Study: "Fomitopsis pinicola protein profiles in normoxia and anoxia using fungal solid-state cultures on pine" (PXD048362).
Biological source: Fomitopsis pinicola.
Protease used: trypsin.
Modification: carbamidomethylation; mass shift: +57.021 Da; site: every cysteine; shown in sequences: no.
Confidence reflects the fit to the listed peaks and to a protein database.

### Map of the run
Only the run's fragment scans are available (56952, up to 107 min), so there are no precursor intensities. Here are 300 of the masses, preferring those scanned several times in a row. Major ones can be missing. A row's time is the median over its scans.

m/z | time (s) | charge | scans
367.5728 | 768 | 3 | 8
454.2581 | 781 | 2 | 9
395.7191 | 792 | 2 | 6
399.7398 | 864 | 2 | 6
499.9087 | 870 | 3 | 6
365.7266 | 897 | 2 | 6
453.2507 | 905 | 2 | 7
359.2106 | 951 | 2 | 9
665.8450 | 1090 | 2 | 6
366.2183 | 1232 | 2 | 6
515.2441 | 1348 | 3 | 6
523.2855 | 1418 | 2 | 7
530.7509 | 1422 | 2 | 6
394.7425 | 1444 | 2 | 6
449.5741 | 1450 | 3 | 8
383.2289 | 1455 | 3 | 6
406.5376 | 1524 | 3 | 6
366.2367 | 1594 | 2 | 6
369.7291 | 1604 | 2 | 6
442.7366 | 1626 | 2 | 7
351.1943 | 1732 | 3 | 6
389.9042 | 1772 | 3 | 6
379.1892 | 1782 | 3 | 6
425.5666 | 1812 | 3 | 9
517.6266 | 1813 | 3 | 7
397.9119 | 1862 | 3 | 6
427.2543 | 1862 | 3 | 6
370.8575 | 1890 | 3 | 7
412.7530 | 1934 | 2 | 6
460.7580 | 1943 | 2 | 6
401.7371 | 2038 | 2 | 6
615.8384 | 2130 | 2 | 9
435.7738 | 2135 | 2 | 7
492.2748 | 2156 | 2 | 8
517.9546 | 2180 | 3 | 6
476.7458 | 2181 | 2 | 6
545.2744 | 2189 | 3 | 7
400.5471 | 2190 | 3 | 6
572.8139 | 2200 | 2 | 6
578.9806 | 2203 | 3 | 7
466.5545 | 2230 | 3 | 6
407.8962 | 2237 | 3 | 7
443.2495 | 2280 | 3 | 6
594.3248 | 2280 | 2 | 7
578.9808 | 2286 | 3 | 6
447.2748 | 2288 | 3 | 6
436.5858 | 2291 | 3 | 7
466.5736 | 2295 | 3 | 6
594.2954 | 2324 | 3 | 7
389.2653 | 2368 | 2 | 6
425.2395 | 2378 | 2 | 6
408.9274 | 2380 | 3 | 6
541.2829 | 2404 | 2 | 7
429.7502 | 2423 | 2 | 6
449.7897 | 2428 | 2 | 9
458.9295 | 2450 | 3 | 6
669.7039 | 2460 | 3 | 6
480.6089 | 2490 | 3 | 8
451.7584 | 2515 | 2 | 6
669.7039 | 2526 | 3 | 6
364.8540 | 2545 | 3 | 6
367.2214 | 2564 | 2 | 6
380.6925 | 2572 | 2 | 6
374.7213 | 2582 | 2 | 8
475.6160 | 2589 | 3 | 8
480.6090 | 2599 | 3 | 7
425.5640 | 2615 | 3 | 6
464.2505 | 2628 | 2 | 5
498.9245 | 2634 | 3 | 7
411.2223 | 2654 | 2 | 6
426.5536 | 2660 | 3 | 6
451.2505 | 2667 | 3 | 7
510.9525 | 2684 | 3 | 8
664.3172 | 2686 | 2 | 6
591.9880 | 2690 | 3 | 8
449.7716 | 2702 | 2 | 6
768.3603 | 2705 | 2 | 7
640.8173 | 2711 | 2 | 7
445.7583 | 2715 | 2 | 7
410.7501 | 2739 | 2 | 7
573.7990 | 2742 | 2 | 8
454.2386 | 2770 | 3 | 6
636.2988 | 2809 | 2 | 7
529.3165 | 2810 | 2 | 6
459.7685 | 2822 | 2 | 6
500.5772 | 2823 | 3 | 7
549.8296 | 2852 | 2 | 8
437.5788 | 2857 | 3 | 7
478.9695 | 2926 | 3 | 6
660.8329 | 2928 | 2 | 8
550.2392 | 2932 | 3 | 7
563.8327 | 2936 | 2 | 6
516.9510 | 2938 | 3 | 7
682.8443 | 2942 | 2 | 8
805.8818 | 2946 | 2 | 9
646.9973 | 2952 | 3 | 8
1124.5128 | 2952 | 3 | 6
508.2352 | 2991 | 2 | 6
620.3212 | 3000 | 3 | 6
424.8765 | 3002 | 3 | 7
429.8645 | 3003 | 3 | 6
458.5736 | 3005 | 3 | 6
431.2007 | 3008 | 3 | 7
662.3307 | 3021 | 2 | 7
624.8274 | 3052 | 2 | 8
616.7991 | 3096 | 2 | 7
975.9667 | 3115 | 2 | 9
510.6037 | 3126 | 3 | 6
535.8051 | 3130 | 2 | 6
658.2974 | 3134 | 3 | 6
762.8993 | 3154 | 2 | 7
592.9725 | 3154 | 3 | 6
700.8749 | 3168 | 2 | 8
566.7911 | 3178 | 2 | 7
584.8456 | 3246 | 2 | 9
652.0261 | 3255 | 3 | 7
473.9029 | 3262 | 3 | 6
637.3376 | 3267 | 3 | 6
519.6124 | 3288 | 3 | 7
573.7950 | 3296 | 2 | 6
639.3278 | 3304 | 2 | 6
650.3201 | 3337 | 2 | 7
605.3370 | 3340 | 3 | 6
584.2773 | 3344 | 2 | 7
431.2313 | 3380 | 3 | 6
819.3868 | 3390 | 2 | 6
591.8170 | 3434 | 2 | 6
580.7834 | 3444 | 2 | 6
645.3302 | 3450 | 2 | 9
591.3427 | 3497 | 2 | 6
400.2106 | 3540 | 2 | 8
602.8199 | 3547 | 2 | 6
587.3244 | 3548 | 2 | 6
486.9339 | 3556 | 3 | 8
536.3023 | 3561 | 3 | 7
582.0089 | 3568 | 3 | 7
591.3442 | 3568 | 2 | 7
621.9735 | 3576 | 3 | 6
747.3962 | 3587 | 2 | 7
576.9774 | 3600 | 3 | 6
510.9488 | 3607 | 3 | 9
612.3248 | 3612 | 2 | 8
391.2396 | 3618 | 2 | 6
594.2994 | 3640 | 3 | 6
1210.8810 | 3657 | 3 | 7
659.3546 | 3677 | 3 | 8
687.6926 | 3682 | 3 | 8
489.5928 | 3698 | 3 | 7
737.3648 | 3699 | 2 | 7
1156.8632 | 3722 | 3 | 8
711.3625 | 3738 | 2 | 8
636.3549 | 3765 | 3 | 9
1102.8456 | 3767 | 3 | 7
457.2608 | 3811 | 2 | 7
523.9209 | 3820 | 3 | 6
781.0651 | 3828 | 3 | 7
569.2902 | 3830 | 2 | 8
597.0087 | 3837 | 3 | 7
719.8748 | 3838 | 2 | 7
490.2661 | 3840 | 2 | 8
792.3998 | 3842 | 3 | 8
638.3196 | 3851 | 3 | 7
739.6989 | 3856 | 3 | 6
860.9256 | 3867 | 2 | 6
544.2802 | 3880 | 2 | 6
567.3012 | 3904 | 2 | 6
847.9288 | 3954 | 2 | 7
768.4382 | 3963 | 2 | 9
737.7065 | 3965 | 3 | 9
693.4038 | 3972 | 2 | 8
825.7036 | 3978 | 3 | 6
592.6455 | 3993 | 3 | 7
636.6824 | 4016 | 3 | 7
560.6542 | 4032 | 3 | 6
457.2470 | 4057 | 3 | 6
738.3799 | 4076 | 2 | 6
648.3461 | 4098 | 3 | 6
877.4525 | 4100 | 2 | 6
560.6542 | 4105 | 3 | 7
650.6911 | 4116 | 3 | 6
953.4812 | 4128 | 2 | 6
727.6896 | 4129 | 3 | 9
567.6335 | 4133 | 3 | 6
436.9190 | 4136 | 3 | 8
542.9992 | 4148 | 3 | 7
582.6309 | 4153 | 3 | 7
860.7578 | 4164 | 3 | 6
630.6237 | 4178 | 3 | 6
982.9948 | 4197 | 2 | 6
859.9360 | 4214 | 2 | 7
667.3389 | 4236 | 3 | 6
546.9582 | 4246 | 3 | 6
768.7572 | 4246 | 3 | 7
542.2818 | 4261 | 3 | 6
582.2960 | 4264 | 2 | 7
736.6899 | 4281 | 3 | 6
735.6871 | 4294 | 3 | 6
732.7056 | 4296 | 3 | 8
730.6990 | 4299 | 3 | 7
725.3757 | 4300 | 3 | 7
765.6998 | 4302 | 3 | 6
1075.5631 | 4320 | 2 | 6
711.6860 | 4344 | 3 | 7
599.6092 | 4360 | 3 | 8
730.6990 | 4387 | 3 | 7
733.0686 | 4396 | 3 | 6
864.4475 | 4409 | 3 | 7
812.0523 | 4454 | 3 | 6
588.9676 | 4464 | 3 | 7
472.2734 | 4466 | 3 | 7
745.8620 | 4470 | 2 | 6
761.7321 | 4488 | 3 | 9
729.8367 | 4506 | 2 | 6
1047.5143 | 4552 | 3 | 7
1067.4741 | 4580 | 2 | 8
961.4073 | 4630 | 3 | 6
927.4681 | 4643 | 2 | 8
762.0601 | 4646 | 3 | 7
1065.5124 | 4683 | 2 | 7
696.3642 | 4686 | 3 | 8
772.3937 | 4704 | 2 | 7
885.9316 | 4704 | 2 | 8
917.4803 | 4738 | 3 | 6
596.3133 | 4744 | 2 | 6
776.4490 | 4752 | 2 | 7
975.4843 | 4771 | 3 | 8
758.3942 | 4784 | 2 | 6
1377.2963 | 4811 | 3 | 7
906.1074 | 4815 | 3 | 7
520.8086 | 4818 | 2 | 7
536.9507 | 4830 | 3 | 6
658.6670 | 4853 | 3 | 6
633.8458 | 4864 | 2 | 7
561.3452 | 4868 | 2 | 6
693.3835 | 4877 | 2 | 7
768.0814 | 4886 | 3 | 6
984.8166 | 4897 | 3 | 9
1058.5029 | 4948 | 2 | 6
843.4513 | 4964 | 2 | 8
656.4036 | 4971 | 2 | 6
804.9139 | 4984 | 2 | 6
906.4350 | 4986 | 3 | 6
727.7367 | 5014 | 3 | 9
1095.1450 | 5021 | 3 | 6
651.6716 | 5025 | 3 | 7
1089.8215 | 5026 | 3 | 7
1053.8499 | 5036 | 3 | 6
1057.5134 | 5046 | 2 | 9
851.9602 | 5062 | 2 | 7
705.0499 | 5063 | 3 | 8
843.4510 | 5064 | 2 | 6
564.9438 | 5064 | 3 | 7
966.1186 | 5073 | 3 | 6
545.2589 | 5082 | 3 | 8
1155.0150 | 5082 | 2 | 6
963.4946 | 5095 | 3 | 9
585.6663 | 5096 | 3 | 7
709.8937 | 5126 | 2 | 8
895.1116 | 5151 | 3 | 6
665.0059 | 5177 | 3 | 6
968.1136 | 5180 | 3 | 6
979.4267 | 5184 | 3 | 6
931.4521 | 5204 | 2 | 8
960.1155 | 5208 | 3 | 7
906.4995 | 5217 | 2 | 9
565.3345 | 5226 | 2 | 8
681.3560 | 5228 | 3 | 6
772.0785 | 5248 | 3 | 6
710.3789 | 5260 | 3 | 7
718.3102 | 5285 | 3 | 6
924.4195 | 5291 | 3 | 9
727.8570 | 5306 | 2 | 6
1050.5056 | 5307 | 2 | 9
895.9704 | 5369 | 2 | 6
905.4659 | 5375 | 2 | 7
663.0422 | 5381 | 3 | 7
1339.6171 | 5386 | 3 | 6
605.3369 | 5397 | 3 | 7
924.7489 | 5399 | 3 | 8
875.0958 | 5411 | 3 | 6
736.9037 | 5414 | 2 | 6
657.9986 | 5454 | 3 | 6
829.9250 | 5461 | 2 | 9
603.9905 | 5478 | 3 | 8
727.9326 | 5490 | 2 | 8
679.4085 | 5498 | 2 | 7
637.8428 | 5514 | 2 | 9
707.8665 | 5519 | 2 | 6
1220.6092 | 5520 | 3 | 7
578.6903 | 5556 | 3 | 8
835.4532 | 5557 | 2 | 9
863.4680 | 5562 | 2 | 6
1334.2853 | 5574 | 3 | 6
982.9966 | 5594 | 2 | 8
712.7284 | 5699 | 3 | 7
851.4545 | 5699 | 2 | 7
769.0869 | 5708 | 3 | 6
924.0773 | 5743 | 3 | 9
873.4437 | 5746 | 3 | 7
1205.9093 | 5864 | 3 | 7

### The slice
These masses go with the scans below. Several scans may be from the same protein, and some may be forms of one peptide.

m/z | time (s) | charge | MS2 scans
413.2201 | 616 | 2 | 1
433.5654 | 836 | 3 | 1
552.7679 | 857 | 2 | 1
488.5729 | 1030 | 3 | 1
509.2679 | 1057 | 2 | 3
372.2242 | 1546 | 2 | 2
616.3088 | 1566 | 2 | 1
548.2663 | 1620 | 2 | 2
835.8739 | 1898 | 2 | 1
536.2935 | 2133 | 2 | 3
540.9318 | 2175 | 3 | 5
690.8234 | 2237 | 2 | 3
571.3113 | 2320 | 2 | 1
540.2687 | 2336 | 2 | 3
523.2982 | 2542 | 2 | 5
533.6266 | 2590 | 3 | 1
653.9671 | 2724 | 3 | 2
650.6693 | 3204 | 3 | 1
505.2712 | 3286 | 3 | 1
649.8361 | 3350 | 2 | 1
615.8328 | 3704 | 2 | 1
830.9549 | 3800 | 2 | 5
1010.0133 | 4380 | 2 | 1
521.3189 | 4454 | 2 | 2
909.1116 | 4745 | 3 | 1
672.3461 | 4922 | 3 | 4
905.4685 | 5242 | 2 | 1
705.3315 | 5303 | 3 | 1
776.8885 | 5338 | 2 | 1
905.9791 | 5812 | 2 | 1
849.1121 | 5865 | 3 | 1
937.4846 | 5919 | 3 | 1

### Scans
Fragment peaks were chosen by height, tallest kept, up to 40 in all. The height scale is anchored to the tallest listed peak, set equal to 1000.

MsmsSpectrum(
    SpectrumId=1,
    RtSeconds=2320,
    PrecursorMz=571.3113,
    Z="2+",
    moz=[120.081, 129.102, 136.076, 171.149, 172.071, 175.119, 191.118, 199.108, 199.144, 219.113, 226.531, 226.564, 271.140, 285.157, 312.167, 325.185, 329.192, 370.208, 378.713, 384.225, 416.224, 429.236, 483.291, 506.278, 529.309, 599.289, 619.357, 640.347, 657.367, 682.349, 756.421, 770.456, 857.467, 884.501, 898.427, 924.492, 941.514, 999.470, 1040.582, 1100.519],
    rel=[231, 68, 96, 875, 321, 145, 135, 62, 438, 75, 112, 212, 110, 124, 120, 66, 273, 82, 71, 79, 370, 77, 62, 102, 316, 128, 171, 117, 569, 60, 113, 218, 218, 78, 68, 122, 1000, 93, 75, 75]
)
Possible identities: unidentified
Part of the spectrum fits: VVGNIQLSPGR (2+, m/z 570.33): y1 175.119, b2 199.144, y3 329.192, b4 370.208, y4 416.224, b5 483.291, y5 529.309, y6 657.367, y7 770.456, y8 884.501, y9 941.514, y10 1040.582

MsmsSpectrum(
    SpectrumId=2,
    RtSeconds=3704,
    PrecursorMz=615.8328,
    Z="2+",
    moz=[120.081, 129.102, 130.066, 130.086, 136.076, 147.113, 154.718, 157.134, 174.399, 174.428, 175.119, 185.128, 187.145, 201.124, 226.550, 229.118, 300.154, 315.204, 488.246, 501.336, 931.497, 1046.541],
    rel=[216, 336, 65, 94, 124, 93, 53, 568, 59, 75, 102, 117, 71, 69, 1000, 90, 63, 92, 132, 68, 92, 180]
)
Possible identities:
* ALDDSDIQILK (90%)
Marked peaks:
* 157.134 = a2
* 129.102 = y1-H2O
* 1046.541 = y9
* 185.128 = b2
* 130.086 = y1-NH3
* 147.113 = y1
* 931.497 = y8
* 501.336 = y4
* 300.154 = b3

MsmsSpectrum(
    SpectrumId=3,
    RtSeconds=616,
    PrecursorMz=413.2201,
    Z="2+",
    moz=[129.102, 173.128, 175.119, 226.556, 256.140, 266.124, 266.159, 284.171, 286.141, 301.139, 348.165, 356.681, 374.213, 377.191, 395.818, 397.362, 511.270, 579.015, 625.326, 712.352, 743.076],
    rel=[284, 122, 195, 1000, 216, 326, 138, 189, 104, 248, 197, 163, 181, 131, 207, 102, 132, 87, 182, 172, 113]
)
Possible identities:
* LSNHAQR (98%)
Marked peaks:
* 256.140 = y4++
* 348.165 = y6-NH3++
* 175.119 = y1
* 625.326 = y5
* 374.213 = y3
* 712.352 = y6
* 356.681 = y6++
* 511.270 = y4
* 173.128 = a2

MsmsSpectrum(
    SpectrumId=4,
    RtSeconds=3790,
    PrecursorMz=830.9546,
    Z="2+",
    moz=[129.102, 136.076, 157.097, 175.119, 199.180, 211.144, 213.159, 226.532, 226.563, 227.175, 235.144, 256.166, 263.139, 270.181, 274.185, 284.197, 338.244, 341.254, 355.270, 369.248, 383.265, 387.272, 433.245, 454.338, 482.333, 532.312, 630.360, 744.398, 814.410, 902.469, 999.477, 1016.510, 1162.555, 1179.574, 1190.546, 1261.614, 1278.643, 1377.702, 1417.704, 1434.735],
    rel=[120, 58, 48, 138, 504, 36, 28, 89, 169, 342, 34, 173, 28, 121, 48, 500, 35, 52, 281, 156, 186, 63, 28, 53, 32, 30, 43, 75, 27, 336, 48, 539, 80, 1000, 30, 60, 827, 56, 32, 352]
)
Possible identities:
* LIGVVYNASNNELVR (99%)
Marked peaks:
* 1179.574 = y10
* 1278.643 = y11
* 1016.510 = y9
* 199.180 = a2
* 284.197 = b3
* 1434.735 = y13
* 227.175 = b2
* 902.469 = y8
* 355.270 = a4
* 383.265 = b4
* 256.166 = internal-GVV
* 369.248 = internal-IGVV
* 175.119 = y1
* 270.181 = internal-IGV
* 129.102 = internal-GV-CO
* 1162.555 = y10-NH3
* 744.398 = y6
* 387.272 = y3
* 1261.614 = y11-NH3
* 136.076 = imm Y
* 1377.702 = y12
* 454.338 = a5
* 274.185 = y2
* 999.477 = y9-NH3
* 157.097 = internal-GV
* 630.360 = y5
* 235.144 = internal-VY-CO
* 1417.704 = y13-NH3
* 482.333 = b5
* 213.159 = internal-LV
* 263.139 = internal-VY
* 814.410 = y7-NH3

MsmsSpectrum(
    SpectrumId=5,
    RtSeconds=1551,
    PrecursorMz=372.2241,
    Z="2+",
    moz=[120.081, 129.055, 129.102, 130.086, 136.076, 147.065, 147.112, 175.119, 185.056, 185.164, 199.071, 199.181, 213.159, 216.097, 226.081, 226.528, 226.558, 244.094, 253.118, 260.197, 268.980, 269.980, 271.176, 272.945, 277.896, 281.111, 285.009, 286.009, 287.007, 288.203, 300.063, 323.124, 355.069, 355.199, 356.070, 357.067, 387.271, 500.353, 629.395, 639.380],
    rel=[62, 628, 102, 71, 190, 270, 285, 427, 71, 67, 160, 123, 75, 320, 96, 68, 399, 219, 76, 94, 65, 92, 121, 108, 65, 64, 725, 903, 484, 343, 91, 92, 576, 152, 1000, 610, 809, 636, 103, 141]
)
Possible identities:
* DGALVLR (55%)
Marked peaks:
* 387.271 = y3
* 500.353 = y4
* 175.119 = y1
* 288.203 = y2
* 216.097 = a3
* 244.094 = b3
* 271.176 = y2-NH3
* 226.081 = b3-H2O

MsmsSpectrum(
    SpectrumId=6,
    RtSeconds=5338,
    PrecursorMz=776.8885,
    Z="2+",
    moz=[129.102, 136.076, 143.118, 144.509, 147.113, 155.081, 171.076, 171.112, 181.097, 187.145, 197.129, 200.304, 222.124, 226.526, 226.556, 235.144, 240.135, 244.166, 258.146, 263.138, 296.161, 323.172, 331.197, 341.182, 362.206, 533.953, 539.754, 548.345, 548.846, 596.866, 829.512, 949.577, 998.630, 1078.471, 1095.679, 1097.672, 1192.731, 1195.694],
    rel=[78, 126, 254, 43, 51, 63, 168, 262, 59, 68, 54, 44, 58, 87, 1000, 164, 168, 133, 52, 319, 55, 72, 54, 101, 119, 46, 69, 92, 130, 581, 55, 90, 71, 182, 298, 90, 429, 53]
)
Possible identities:
* YVVLPADFEDAWK (90%)
Marked peaks:
* 263.138 = b2
* 1078.471 = y9
* 235.144 = a2
* 136.076 = imm Y
* 362.206 = b3
* 129.102 = y1-H2O
* 539.754 = y9++
* 147.113 = y1

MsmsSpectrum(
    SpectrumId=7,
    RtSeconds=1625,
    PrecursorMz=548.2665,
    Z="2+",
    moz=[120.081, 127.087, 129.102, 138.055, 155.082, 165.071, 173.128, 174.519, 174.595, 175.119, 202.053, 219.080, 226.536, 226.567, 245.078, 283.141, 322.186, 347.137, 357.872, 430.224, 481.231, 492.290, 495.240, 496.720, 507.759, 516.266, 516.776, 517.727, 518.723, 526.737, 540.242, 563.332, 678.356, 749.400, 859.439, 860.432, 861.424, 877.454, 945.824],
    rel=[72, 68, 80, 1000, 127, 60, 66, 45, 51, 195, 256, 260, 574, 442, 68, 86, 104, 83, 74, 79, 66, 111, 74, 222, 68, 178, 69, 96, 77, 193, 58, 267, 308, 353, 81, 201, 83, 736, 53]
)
Possible identities:
* AM[+15.9949]QADAAVFR (99%)
Marked peaks:
* 877.454 = y8
* 749.400 = y7
* 678.356 = y6
* 563.332 = y5
* 219.080 = b2
* 860.432 = y8-NH3
* 175.119 = y1
* 516.266 = p-CH4SO++
* 155.082 = b2-CH4SO
* 492.290 = y4
* 322.186 = y2
* 283.141 = b3-CH4SO
* 347.137 = b3
* 859.439 = y8-H2O
* 430.224 = y8-H2O++
* 120.081 = imm F
* 540.242 = b6-CH4SO

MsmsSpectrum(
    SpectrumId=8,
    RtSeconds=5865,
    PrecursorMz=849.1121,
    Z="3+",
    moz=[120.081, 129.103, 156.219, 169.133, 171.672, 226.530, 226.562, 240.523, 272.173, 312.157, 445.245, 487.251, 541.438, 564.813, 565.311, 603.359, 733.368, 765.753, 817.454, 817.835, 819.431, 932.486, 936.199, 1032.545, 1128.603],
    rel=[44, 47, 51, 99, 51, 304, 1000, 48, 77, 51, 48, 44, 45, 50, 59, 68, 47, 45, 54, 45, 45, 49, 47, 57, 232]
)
Possible identities:
* YTVSAGTAVPVLEEPVDVDFALPR (60%)
Marked peaks:
* 1128.603 = y10
* 272.173 = y2
* 603.359 = y5
* 565.311 = y10++ iso1
* 817.454 = y7
* 312.157 = internal-PVD
* 564.813 = y10++
* 932.486 = y8
* 120.081 = imm F

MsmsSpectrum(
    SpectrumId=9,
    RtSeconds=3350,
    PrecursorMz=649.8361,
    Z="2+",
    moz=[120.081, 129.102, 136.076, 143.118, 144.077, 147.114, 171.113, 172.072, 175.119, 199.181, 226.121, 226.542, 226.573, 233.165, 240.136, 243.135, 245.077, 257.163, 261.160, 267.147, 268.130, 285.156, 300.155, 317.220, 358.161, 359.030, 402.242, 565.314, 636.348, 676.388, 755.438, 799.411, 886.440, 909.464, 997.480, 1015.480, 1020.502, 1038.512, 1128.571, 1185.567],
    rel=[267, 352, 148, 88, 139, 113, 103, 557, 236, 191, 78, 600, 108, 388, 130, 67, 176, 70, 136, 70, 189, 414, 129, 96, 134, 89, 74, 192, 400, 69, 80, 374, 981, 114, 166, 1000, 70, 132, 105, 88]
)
Possible identities:
* IFESYDQVGIK (99%)
Marked peaks:
* 233.165 = a2
* 129.102 = y1-H2O
* 120.081 = imm F
* 136.076 = imm Y
* 261.160 = b2
* 1038.512 = y9
* 909.464 = y8
* 147.114 = y1
* 317.220 = y3
* 1185.567 = y10
* 1020.502 = y9-H2O
Another precursor seems to contribute: NGLESYAYNLR (2+, m/z 650.32): b2 172.072, y1 175.119, b3 285.156, y5 636.348, y6 799.411, y7 886.440, y8 1015.480, y9 1128.571

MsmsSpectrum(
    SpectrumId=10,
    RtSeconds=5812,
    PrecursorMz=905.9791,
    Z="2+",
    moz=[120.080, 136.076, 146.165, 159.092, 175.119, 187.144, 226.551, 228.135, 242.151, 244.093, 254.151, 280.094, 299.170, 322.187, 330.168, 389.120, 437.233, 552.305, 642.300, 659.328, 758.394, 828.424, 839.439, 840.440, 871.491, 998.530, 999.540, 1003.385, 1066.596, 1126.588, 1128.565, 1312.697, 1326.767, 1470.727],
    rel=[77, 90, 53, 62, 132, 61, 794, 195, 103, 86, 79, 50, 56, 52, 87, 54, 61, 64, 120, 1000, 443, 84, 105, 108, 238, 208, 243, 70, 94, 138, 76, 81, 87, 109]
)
Possible identities:
* LNLGTWQGIYLTEFR (99%)
Marked peaks:
* 999.540 = y8 iso1
* 998.530 = y8
* 228.135 = b2
* 1126.588 = y9
* 175.119 = y1
* 1470.727 = y12
* 136.076 = imm Y
* 828.424 = y6
* 120.080 = imm F
* 159.092 = imm W
* 299.170 = internal-QGI
* 322.187 = y2

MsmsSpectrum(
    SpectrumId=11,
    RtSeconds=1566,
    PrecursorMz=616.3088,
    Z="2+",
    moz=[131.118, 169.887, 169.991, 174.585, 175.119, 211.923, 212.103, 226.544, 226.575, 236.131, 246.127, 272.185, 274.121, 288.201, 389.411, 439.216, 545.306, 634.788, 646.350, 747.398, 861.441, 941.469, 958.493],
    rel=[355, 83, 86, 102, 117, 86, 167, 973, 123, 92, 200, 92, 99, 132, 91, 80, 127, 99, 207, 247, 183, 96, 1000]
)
Possible identities:
* LCPNTTGAELR (99%)
Marked peaks:
* 958.493 = y9
* 747.398 = y7
* 646.350 = y6
* 246.127 = a2
* 861.441 = y8
* 212.103 = internal-PN
* 288.201 = y2
* 545.306 = y5
* 175.119 = y1
* 274.121 = b2
* 941.469 = y9-NH3

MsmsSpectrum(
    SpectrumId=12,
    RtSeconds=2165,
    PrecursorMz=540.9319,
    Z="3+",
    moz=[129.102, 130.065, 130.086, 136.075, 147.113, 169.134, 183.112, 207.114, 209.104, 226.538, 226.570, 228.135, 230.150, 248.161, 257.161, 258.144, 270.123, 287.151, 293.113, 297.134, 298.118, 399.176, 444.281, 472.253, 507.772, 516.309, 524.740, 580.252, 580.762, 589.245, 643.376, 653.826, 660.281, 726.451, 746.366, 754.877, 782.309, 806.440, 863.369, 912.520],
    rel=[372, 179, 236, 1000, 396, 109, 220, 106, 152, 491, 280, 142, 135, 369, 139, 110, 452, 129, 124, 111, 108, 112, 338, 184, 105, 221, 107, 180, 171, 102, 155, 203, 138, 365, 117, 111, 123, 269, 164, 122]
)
Possible identities:
* QWYEAHYAQPVTK (99%)
Marked peaks:
* 136.075 = imm Y
* 147.113 = y1
* 129.102 = y1-H2O
* 248.161 = y2
* 444.281 = y4
* 806.440 = y7
* 130.086 = y1-NH3
* 653.826 = y11++
* 472.253 = y8++
* 580.252 = b9-H2O++
* 643.376 = y6
* 209.104 = internal-AH
* 660.281 = b5-H2O
* 230.150 = y2-H2O
* 287.151 = a2
* 293.113 = internal-YE
* 399.176 = b6-H2O++
* 297.134 = b2-H2O
* 298.118 = b2-NH3
* 507.772 = y9++
* 589.245 = b4-H2O

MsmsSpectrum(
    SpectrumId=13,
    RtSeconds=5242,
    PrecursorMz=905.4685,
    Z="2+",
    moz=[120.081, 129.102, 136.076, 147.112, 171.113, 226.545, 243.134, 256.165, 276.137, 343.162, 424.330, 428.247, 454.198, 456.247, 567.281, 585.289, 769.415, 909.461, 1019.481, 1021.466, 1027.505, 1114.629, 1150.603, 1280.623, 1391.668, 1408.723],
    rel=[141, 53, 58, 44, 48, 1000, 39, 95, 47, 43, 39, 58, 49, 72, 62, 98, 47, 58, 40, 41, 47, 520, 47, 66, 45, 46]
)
Possible identities:
* AALFQELQEEDLYIK (90%)
Marked peaks:
* 120.081 = imm F
* 256.165 = b3
* 567.281 = y9-NH3++
* 136.076 = imm Y
* 909.461 = y7
* 129.102 = y1-H2O
* 1150.603 = y9
* 147.112 = y1

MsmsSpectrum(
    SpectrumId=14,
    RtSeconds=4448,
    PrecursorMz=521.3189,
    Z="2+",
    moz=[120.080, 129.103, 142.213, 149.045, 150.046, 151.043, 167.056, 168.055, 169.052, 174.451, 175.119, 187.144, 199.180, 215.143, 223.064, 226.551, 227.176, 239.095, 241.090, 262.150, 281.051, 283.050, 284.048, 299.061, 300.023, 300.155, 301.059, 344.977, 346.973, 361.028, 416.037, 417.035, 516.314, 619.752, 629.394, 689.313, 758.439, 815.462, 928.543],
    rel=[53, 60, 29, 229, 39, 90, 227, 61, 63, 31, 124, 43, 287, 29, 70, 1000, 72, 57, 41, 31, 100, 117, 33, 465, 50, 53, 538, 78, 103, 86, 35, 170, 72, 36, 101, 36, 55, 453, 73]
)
Possible identities:
* LLGEILLDR (95%)
Marked peaks:
* 815.462 = y7
* 199.180 = a2
* 175.119 = y1
* 629.394 = y5
* 928.543 = y8
* 516.314 = y4
* 227.176 = b2
* 758.439 = y6
* 300.155 = internal-LGE

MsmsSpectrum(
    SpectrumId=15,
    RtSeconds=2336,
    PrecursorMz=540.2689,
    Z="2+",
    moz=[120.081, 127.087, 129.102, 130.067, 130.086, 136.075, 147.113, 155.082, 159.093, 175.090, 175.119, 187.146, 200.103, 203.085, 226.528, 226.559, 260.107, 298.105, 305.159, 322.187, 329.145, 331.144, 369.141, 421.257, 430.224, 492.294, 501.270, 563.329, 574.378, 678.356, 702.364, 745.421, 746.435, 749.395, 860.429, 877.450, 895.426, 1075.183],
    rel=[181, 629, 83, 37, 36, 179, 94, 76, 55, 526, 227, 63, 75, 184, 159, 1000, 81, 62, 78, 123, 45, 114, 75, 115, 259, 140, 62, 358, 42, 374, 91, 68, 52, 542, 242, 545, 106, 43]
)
Against scan 7, the neutral mass is about 16.00 Da lighter. Shared peaks include that scan's y1, y2, y4, y5, y6, y7 and y8. Moved by the same mass: scan 7's b2 to 203.085, b3 to 331.144.
Possible identities:
* AMQADAAVFR (99%)
Marked peaks:
* 877.450 = y8
* 749.395 = y7
* 175.090 = a2
* 678.356 = y6
* 563.329 = y5
* 430.224 = y8-H2O++
* 860.429 = y8-NH3
* 175.119 = y1
* 203.085 = b2
* 120.081 = imm F
* 492.294 = y4
* 322.187 = y2
* 421.257 = y3
* 331.144 = b3
* 260.107 = internal-MQ
* 305.159 = y2-NH3
* 200.103 = internal-QA
* 329.145 = internal-ADAA

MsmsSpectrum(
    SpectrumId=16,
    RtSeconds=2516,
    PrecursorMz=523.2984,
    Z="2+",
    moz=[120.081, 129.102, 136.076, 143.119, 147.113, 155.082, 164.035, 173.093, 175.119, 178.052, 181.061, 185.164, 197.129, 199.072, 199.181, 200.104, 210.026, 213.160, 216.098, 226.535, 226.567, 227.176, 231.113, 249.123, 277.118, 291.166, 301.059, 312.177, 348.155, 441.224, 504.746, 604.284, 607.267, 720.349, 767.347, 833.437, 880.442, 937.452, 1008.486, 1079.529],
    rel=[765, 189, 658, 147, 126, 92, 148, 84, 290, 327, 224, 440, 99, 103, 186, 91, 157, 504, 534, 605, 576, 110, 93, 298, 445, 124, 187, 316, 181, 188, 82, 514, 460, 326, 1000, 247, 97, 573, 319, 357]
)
Possible identities:
* VLLLGSGDSGK (99%)
Marked peaks:
* 213.160 = b2
* 607.267 = y7
* 185.164 = a2
* 720.349 = y8
* 833.437 = y9
* 129.102 = y1-H2O
* 147.113 = y1
* 291.166 = y3
Another precursor seems to contribute: SQFEAAGIYYEHR (3+, m/z 524.25): y1 175.119, b2 216.098, y2 312.177, y3 441.224, y4 604.284, y5 767.347, y7 937.452, y8 1008.486, y9 1079.529

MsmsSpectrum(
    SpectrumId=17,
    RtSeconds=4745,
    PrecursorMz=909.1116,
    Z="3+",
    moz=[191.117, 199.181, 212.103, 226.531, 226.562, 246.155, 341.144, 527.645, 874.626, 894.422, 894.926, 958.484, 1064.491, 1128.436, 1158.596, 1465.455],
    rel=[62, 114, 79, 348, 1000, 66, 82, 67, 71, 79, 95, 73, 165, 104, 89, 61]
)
Possible identities:
* VLNASLPNEPSGSWDSIHVFEAAER (60%)
Marked peaks:
* 1064.491 = y19++
* 894.926 = y16++ iso1
* 1158.596 = y10
* 894.422 = y16++
* 958.484 = y8

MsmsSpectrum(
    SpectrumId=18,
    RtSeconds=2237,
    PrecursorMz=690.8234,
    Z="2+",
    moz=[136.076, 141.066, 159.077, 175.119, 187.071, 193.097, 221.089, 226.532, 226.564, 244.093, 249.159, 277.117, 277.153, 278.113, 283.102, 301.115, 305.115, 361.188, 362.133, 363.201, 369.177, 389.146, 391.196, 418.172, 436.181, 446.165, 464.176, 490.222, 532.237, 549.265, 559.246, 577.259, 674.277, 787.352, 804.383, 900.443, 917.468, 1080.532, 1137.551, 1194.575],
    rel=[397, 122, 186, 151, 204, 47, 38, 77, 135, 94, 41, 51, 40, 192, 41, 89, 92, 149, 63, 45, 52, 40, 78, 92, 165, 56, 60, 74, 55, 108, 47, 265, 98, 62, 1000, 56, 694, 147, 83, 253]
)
Possible identities:
* GEGGYLLNSEGER (99%)
Marked peaks:
* 804.383 = b8
* 917.468 = y8
* 136.076 = imm Y
* 577.259 = b6
* 1194.575 = y11
* 187.071 = b2
* 278.113 = internal-GGY
* 159.077 = a2
* 436.181 = a5
* 175.119 = y1
* 361.188 = y3
* 1080.532 = y9
* 549.265 = a6
* 674.277 = y6-NH3
* 244.093 = b3
* 301.115 = b4
* 1137.551 = y10
* 391.196 = internal-GGYL
* 490.222 = y4
* 787.352 = b8-NH3
* 464.176 = b5
* 446.165 = b5-H2O
* 900.443 = y8-NH3
* 559.246 = b6-H2O
* 283.102 = b4-H2O
* 249.159 = internal-YL-CO
* 277.153 = internal-YL

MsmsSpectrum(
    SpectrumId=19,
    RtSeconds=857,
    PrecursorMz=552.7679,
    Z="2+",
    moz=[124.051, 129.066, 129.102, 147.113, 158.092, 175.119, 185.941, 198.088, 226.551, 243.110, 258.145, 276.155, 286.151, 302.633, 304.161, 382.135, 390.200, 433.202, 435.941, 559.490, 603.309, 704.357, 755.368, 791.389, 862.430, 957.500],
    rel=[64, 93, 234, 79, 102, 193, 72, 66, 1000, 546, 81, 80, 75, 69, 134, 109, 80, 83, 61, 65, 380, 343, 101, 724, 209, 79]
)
Possible identities:
* AGNASTGLEER (99%)
Marked peaks:
* 791.389 = y7
* 243.110 = b3
* 603.309 = y5
* 704.357 = y6
* 862.430 = y8
* 175.119 = y1
* 304.161 = y2
* 158.092 = y1-NH3
* 129.066 = b2
* 433.202 = y3
* 286.151 = y2-H2O

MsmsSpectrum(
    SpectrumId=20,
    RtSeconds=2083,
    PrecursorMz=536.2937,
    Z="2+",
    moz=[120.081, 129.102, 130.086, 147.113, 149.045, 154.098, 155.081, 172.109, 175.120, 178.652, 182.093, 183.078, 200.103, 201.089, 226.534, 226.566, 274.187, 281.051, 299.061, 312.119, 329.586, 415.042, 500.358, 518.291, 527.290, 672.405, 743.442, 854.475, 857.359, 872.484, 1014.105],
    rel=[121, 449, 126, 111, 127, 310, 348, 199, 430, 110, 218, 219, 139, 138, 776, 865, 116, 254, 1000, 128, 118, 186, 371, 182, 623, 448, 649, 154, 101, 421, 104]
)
Possible identities:
* QAEAGDLIVR (99%)
Marked peaks:
* 743.442 = y7
* 527.290 = p-H2O++
* 672.405 = y6
* 175.120 = y1
* 872.484 = y8
* 500.358 = y4
* 183.078 = b2-NH3
* 182.093 = b2-H2O
* 172.109 = a2
* 854.475 = y8-H2O
* 200.103 = b2
* 201.089 = internal-AE
* 312.119 = b3-NH3
* 274.187 = y2

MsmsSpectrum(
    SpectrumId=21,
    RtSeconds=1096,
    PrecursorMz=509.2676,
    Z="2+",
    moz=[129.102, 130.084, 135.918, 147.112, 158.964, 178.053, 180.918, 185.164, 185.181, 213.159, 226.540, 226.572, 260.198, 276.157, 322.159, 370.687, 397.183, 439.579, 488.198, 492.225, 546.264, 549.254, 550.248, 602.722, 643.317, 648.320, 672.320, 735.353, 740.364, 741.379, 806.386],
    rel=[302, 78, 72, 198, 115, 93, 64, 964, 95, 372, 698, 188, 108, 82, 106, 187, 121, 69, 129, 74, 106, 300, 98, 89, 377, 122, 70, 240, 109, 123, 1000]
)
Possible identities: no peptide assigned

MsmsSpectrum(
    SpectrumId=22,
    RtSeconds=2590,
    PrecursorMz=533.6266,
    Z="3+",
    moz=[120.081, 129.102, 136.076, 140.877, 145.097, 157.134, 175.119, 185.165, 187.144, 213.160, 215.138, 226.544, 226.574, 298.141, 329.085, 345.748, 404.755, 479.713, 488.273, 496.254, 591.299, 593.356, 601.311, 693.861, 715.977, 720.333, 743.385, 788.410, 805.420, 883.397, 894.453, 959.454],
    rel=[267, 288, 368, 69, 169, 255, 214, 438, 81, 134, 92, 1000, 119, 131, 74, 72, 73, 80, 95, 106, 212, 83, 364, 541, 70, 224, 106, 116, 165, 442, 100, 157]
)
Possible identities:
* LVGGAPEAVPDVYRR (99%)
Marked peaks:
* 693.861 = y13++
* 185.165 = a2
* 136.076 = imm Y
* 601.311 = y10++
* 175.119 = y1
* 805.420 = y6
* 213.160 = b2
* 298.141 = internal-APE
* 788.410 = y6-NH3
* 743.385 = y14++
* 488.273 = y8++
* 593.356 = y4

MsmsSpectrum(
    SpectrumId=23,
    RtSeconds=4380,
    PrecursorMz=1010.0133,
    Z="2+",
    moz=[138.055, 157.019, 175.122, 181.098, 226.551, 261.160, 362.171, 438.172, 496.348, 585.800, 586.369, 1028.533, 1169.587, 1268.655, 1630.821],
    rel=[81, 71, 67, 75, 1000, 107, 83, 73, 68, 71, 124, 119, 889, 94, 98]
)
Possible identities:
* LFEPTYVPNEQDIVQAR (90%)
Marked peaks:
* 1169.587 = y10
* 586.369 = y5
* 261.160 = b2
* 1268.655 = y11
* 362.171 = internal-PTY
* 175.122 = y1

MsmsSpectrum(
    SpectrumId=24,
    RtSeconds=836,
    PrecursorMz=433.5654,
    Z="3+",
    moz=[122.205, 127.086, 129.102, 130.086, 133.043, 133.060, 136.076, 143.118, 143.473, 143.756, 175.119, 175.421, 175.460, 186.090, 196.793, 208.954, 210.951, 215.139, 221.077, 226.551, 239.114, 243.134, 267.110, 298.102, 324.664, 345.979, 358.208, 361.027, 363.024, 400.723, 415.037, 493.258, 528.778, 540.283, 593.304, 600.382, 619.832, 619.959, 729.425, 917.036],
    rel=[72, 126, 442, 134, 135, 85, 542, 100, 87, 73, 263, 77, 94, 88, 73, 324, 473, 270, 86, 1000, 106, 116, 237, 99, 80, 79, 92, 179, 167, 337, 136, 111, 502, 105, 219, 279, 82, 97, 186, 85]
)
Possible identities:
* LEAGQPGSEVRR (90%)
Marked peaks:
* 528.778 = y10++
* 400.723 = y7++
* 215.139 = a2
* 175.119 = y1
* 593.304 = y11++
* 243.134 = b2
* 493.258 = y9++

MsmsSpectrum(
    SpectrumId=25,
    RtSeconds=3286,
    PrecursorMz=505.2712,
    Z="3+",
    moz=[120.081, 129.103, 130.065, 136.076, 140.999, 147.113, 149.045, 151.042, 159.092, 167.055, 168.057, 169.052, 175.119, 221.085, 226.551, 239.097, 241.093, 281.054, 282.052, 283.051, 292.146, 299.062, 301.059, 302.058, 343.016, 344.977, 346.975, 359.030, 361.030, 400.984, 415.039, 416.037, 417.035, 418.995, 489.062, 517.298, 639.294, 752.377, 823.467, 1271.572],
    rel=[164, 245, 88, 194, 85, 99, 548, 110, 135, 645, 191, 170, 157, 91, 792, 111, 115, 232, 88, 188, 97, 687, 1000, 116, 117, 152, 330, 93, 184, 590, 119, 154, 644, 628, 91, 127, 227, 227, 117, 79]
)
Possible identities: unidentified

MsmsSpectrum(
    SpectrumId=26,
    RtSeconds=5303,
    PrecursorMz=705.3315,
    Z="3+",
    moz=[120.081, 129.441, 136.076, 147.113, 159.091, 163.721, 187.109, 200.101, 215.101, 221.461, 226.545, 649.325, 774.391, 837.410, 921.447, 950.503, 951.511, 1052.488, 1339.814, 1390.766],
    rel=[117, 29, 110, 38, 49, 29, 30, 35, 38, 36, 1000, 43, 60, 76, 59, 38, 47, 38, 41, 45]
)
Possible identities: unassigned

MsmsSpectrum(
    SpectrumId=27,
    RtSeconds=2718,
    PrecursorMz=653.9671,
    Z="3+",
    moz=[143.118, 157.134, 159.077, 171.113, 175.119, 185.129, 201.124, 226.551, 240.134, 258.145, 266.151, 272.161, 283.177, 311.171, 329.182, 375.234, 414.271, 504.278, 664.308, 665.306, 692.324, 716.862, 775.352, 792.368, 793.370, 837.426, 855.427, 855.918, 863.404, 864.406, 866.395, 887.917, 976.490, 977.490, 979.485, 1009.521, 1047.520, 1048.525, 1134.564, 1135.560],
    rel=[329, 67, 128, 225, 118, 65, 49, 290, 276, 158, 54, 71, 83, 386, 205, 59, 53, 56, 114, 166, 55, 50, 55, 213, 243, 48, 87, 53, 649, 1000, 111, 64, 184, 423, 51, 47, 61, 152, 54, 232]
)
Possible identities:
* GEGGYLLNSEGERFM[+15.9949]ER (60%)
Marked peaks:
* 159.077 = a2
* 175.119 = y1
* 866.395 = y6-NH3
* 692.324 = y11++
Another precursor seems to contribute: GLSAIAQCESLR (2+, m/z 652.84): b2 171.113, b3 258.145, b4 329.182, y3 375.234, y4 504.278, y5 664.308, y6 792.368, y7 863.404, y8 976.490, y9 1047.520, y10 1134.564

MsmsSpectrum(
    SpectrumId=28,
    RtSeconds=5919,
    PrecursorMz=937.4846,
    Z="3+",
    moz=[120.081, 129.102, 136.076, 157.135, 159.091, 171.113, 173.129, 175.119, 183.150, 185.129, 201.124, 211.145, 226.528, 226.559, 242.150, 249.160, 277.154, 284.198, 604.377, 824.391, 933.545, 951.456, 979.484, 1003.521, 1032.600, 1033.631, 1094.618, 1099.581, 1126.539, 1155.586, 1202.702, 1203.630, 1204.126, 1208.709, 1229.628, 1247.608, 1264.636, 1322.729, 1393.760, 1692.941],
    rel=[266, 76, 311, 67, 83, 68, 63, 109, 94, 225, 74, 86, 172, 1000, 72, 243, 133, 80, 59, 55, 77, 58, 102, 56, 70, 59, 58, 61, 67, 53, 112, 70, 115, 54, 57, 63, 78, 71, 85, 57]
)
Possible identities:
* IAVAGYDDQWANIADLETFLTSLRK (90%)
Marked peaks:
* 136.076 = imm Y
* 120.081 = imm F
* 185.129 = b2
* 1393.760 = y12
* 159.091 = imm W
* 284.198 = b3
* 129.102 = y1-H2O
* 242.150 = internal-AVA
* 1322.729 = y11
* 157.135 = a2
* 604.377 = y5
* 1094.618 = y9
* 1003.521 = y17++

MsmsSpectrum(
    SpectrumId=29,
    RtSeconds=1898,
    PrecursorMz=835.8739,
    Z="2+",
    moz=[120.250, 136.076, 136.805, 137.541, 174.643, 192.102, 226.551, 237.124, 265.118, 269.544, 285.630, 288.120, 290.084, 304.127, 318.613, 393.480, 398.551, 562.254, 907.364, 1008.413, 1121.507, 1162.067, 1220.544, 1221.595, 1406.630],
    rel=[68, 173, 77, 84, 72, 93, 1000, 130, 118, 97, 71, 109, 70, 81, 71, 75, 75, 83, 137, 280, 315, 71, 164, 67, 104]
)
Possible identities:
* YTGEVLTTDENGEDK (90%)
Marked peaks:
* 1121.507 = y10
* 1008.413 = y9
* 136.076 = imm Y
* 907.364 = y8
* 237.124 = a2
* 265.118 = b2
* 288.120 = internal-TGE
* 1406.630 = y13
* 562.254 = y5
* 304.127 = b3-H2O

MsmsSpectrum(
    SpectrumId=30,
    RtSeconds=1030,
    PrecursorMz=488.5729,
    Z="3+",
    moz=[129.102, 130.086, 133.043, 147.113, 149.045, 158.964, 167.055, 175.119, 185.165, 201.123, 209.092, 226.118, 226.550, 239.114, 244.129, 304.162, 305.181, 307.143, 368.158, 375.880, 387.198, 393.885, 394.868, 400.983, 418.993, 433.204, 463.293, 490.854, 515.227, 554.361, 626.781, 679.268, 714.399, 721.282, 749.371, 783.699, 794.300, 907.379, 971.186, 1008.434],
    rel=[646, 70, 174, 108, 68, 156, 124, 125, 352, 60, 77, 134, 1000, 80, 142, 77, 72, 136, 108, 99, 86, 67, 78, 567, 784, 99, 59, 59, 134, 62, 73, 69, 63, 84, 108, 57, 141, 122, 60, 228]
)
Possible identities:
* VIDKTLDENECK (99%)
Marked peaks:
* 129.102 = y1-H2O
* 185.165 = a2
* 1008.434 = y8
* 133.043 = imm C(cam)
* 794.300 = y6
* 307.143 = y2
* 907.379 = y7
* 147.113 = y1
* 130.086 = y1-NH3
* 679.268 = y5

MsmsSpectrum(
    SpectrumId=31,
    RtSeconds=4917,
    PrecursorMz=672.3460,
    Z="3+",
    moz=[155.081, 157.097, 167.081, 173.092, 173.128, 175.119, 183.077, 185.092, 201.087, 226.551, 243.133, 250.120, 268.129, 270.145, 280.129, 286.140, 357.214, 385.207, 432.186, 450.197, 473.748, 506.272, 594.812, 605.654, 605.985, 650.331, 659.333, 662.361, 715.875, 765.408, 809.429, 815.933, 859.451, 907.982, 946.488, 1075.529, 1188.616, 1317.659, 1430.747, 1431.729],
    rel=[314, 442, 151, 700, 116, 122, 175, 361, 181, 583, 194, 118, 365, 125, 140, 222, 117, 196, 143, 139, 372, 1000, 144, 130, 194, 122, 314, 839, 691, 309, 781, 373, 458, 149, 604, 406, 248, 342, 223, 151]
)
Possible identities:
* EAPSTVIELEHFGVPFSR (99%)
Marked peaks:
* 506.272 = y4
* 662.361 = y6
* 809.429 = y7
* 173.092 = a2
* 715.875 = y12++
* 946.488 = y8
* 859.451 = y15++
* 157.097 = internal-GV
* 1075.529 = y9
* 815.933 = y14++
* 473.748 = y8++
* 268.129 = internal-PST-H2O
* 185.092 = internal-PS
* 1317.659 = y11
* 659.333 = y11++
* 765.408 = y13++
* 1188.616 = y10
* 1430.747 = y12
* 286.140 = internal-PST
* 385.207 = internal-PSTV
* 605.985 = y16+++ iso1
* 243.133 = internal-IE
* 201.087 = b2
* 183.077 = b2-H2O
* 167.081 = internal-PS-H2O
* 907.982 = y16++
* 594.812 = y10++
* 280.129 = b3-H2O
* 605.654 = y16+++
* 270.145 = a3
* 650.331 = y11-H2O++
* 175.119 = y1

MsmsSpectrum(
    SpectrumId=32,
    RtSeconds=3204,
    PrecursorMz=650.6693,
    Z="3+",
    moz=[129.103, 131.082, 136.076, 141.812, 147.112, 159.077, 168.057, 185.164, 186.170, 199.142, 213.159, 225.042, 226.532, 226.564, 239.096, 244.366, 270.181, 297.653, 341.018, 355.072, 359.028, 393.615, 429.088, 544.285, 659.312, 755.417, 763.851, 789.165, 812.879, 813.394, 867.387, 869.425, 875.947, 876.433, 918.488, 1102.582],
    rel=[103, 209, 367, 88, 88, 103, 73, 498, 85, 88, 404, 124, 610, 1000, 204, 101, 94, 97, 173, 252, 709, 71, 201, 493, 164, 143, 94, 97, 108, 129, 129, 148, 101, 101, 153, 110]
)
Possible identities:
* VIIVTGDEDHLVDPANSR (60%)
Marked peaks:
* 185.164 = a2
* 544.285 = y5
* 213.159 = b2
* 659.312 = y6
* 869.425 = y16++
* 812.879 = y15++
* 186.170 = a2 iso1

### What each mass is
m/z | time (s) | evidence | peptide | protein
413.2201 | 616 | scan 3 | LSNHAQR | 40S ribosomal protein S8 (S8ECE6)
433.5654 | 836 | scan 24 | LEAGQPGSEVRR | Mo25 protein (S8EZG6)
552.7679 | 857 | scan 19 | AGNASTGLEER | CS domain-containing protein (S8E352)
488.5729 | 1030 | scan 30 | VIDKTLDENECK | Succinate dehydrogenase [ubiquinone] flavoprotein subunit, mitochondrial (S8E591)
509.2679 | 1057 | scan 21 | not assigned | -
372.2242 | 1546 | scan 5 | DGALVLR (uncertain) | -
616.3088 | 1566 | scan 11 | LCPNTTGAELR | 26S proteasome regulatory subunit 7 homolog (S8G6Y1)
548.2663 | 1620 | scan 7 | AM[+15.9949]QADAAVFR | Succinate dehydrogenase [ubiquinone] flavoprotein subunit, mitochondrial (S8E591)
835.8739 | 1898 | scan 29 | YTGEVLTTDENGEDK | Succinate dehydrogenase [ubiquinone] flavoprotein subunit, mitochondrial (S8E591)
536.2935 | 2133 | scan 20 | QAEAGDLIVR | Ubiquitin carboxyl-terminal hydrolase (S8DYQ9)
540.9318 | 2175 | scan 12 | QWYEAHYAQPVTK | 40S ribosomal protein S8 (S8ECE6)
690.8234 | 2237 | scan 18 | GEGGYLLNSEGER | Succinate dehydrogenase [ubiquinone] flavoprotein subunit, mitochondrial (S8E591)
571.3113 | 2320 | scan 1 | not assigned | -
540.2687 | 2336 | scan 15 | AMQADAAVFR | Succinate dehydrogenase [ubiquinone] flavoprotein subunit, mitochondrial (S8E591)
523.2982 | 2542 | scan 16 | VLLLGSGDSGK | Heterotrimeric G protein alpha subunit 4 (S8E4I1)
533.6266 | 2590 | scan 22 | LVGGAPEAVPDVYRR | Peptidase S9 prolyl oligopeptidase catalytic domain-containing protein (S8DYX2)
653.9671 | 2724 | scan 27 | GEGGYLLNSEGERFM[+15.9949]ER (uncertain) | Succinate dehydrogenase [ubiquinone] flavoprotein subunit, mitochondrial (S8E591), if the peptide is right
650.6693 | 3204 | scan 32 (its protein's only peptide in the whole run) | VIIVTGDEDHLVDPANSR (uncertain) | AB hydrolase-1 domain-containing protein (S8E656), if the peptide is right (rests on one peptide)
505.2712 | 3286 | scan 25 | not assigned | -
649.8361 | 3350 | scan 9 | IFESYDQVGIK | Succinate dehydrogenase [ubiquinone] flavoprotein subunit, mitochondrial (S8E591)
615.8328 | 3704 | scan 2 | ALDDSDIQILK | 26S proteasome regulatory subunit 7 homolog (S8G6Y1)
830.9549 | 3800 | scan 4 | LIGVVYNASNNELVR | 40S ribosomal protein S8 (S8ECE6)
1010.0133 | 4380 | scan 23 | LFEPTYVPNEQDIVQAR | Heterotrimeric G protein alpha subunit 4 (S8E4I1)
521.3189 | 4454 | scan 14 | LLGEILLDR | Mo25 protein (S8EZG6)
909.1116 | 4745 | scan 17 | VLNASLPNEPSGSWDSIHVFEAAER (uncertain) | F-actin-capping protein subunit beta (S8DS64), if the peptide is right
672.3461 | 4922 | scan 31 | EAPSTVIELEHFGVPFSR | Succinate dehydrogenase [ubiquinone] flavoprotein subunit, mitochondrial (S8E591)
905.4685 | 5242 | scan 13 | AALFQELQEEDLYIK | 26S proteasome regulatory subunit 6B homolog (S8EQ68)
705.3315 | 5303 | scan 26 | not assigned | -
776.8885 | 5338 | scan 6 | YVVLPADFEDAWK | 26S proteasome regulatory subunit 6B homolog (S8EQ68)
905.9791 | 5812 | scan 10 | LNLGTWQGIYLTEFR | Uncharacterized protein (A0A165T0R2)
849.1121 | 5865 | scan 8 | YTVSAGTAVPVLEEPVDVDFALPR (uncertain) | Peptidase S9 prolyl oligopeptidase catalytic domain-containing protein (S8DYX2), if the peptide is right
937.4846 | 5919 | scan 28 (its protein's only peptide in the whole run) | IAVAGYDDQWANIADLETFLTSLRK | tripeptidyl-peptidase II (S8FWP5) (rests on one peptide)

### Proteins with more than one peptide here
- Scans 2 and 11: 2 peptides of 26S proteasome regulatory subunit 7 homolog (FOMPIDRAFT_1039237, S8G6Y1, Fomitopsis schrenkii). These scans cover residues 25-35 and 399-409 of its 864 residues.
- Scans 3, 4 and 12: 3 peptides of 40S ribosomal protein S8 (FOMPIDRAFT_1022771, S8ECE6, Fomitopsis schrenkii). These scans cover residues 78-92, 111-123 and 140-146 of its 212 residues.
- Scans 6 and 13: 2 peptides of 26S proteasome regulatory subunit 6B homolog (FOMPIDRAFT_1021221, S8EQ68, Fomitopsis schrenkii). These scans cover residues 23-37 and 386-398 of its 412 residues.
- Scans 7, 9, 15, 18, 29, 30 and 31: 6 peptides of Succinate dehydrogenase [ubiquinone] flavoprotein subunit, mitochondrial (FOMPIDRAFT_1024584, S8E591, Fomitopsis schrenkii). These scans cover residues 135-152, 303-315, 407-421, 509-518, 533-543 and 619-630 of its 639 residues. Scan 27 may belong here too.
- Scans 14 and 24: 2 peptides of Mo25 protein (FOMPIDRAFT_1025982, S8EZG6, Fomitopsis schrenkii). These scans cover residues 25-36 and 229-237 of its 329 residues.
- Scans 16 and 23: 2 peptides of Heterotrimeric G protein alpha subunit 4 (FOMPIDRAFT_1024123, S8E4I1, Fomitopsis schrenkii). These scans cover residues 40-50 and 165-181 of its 360 residues.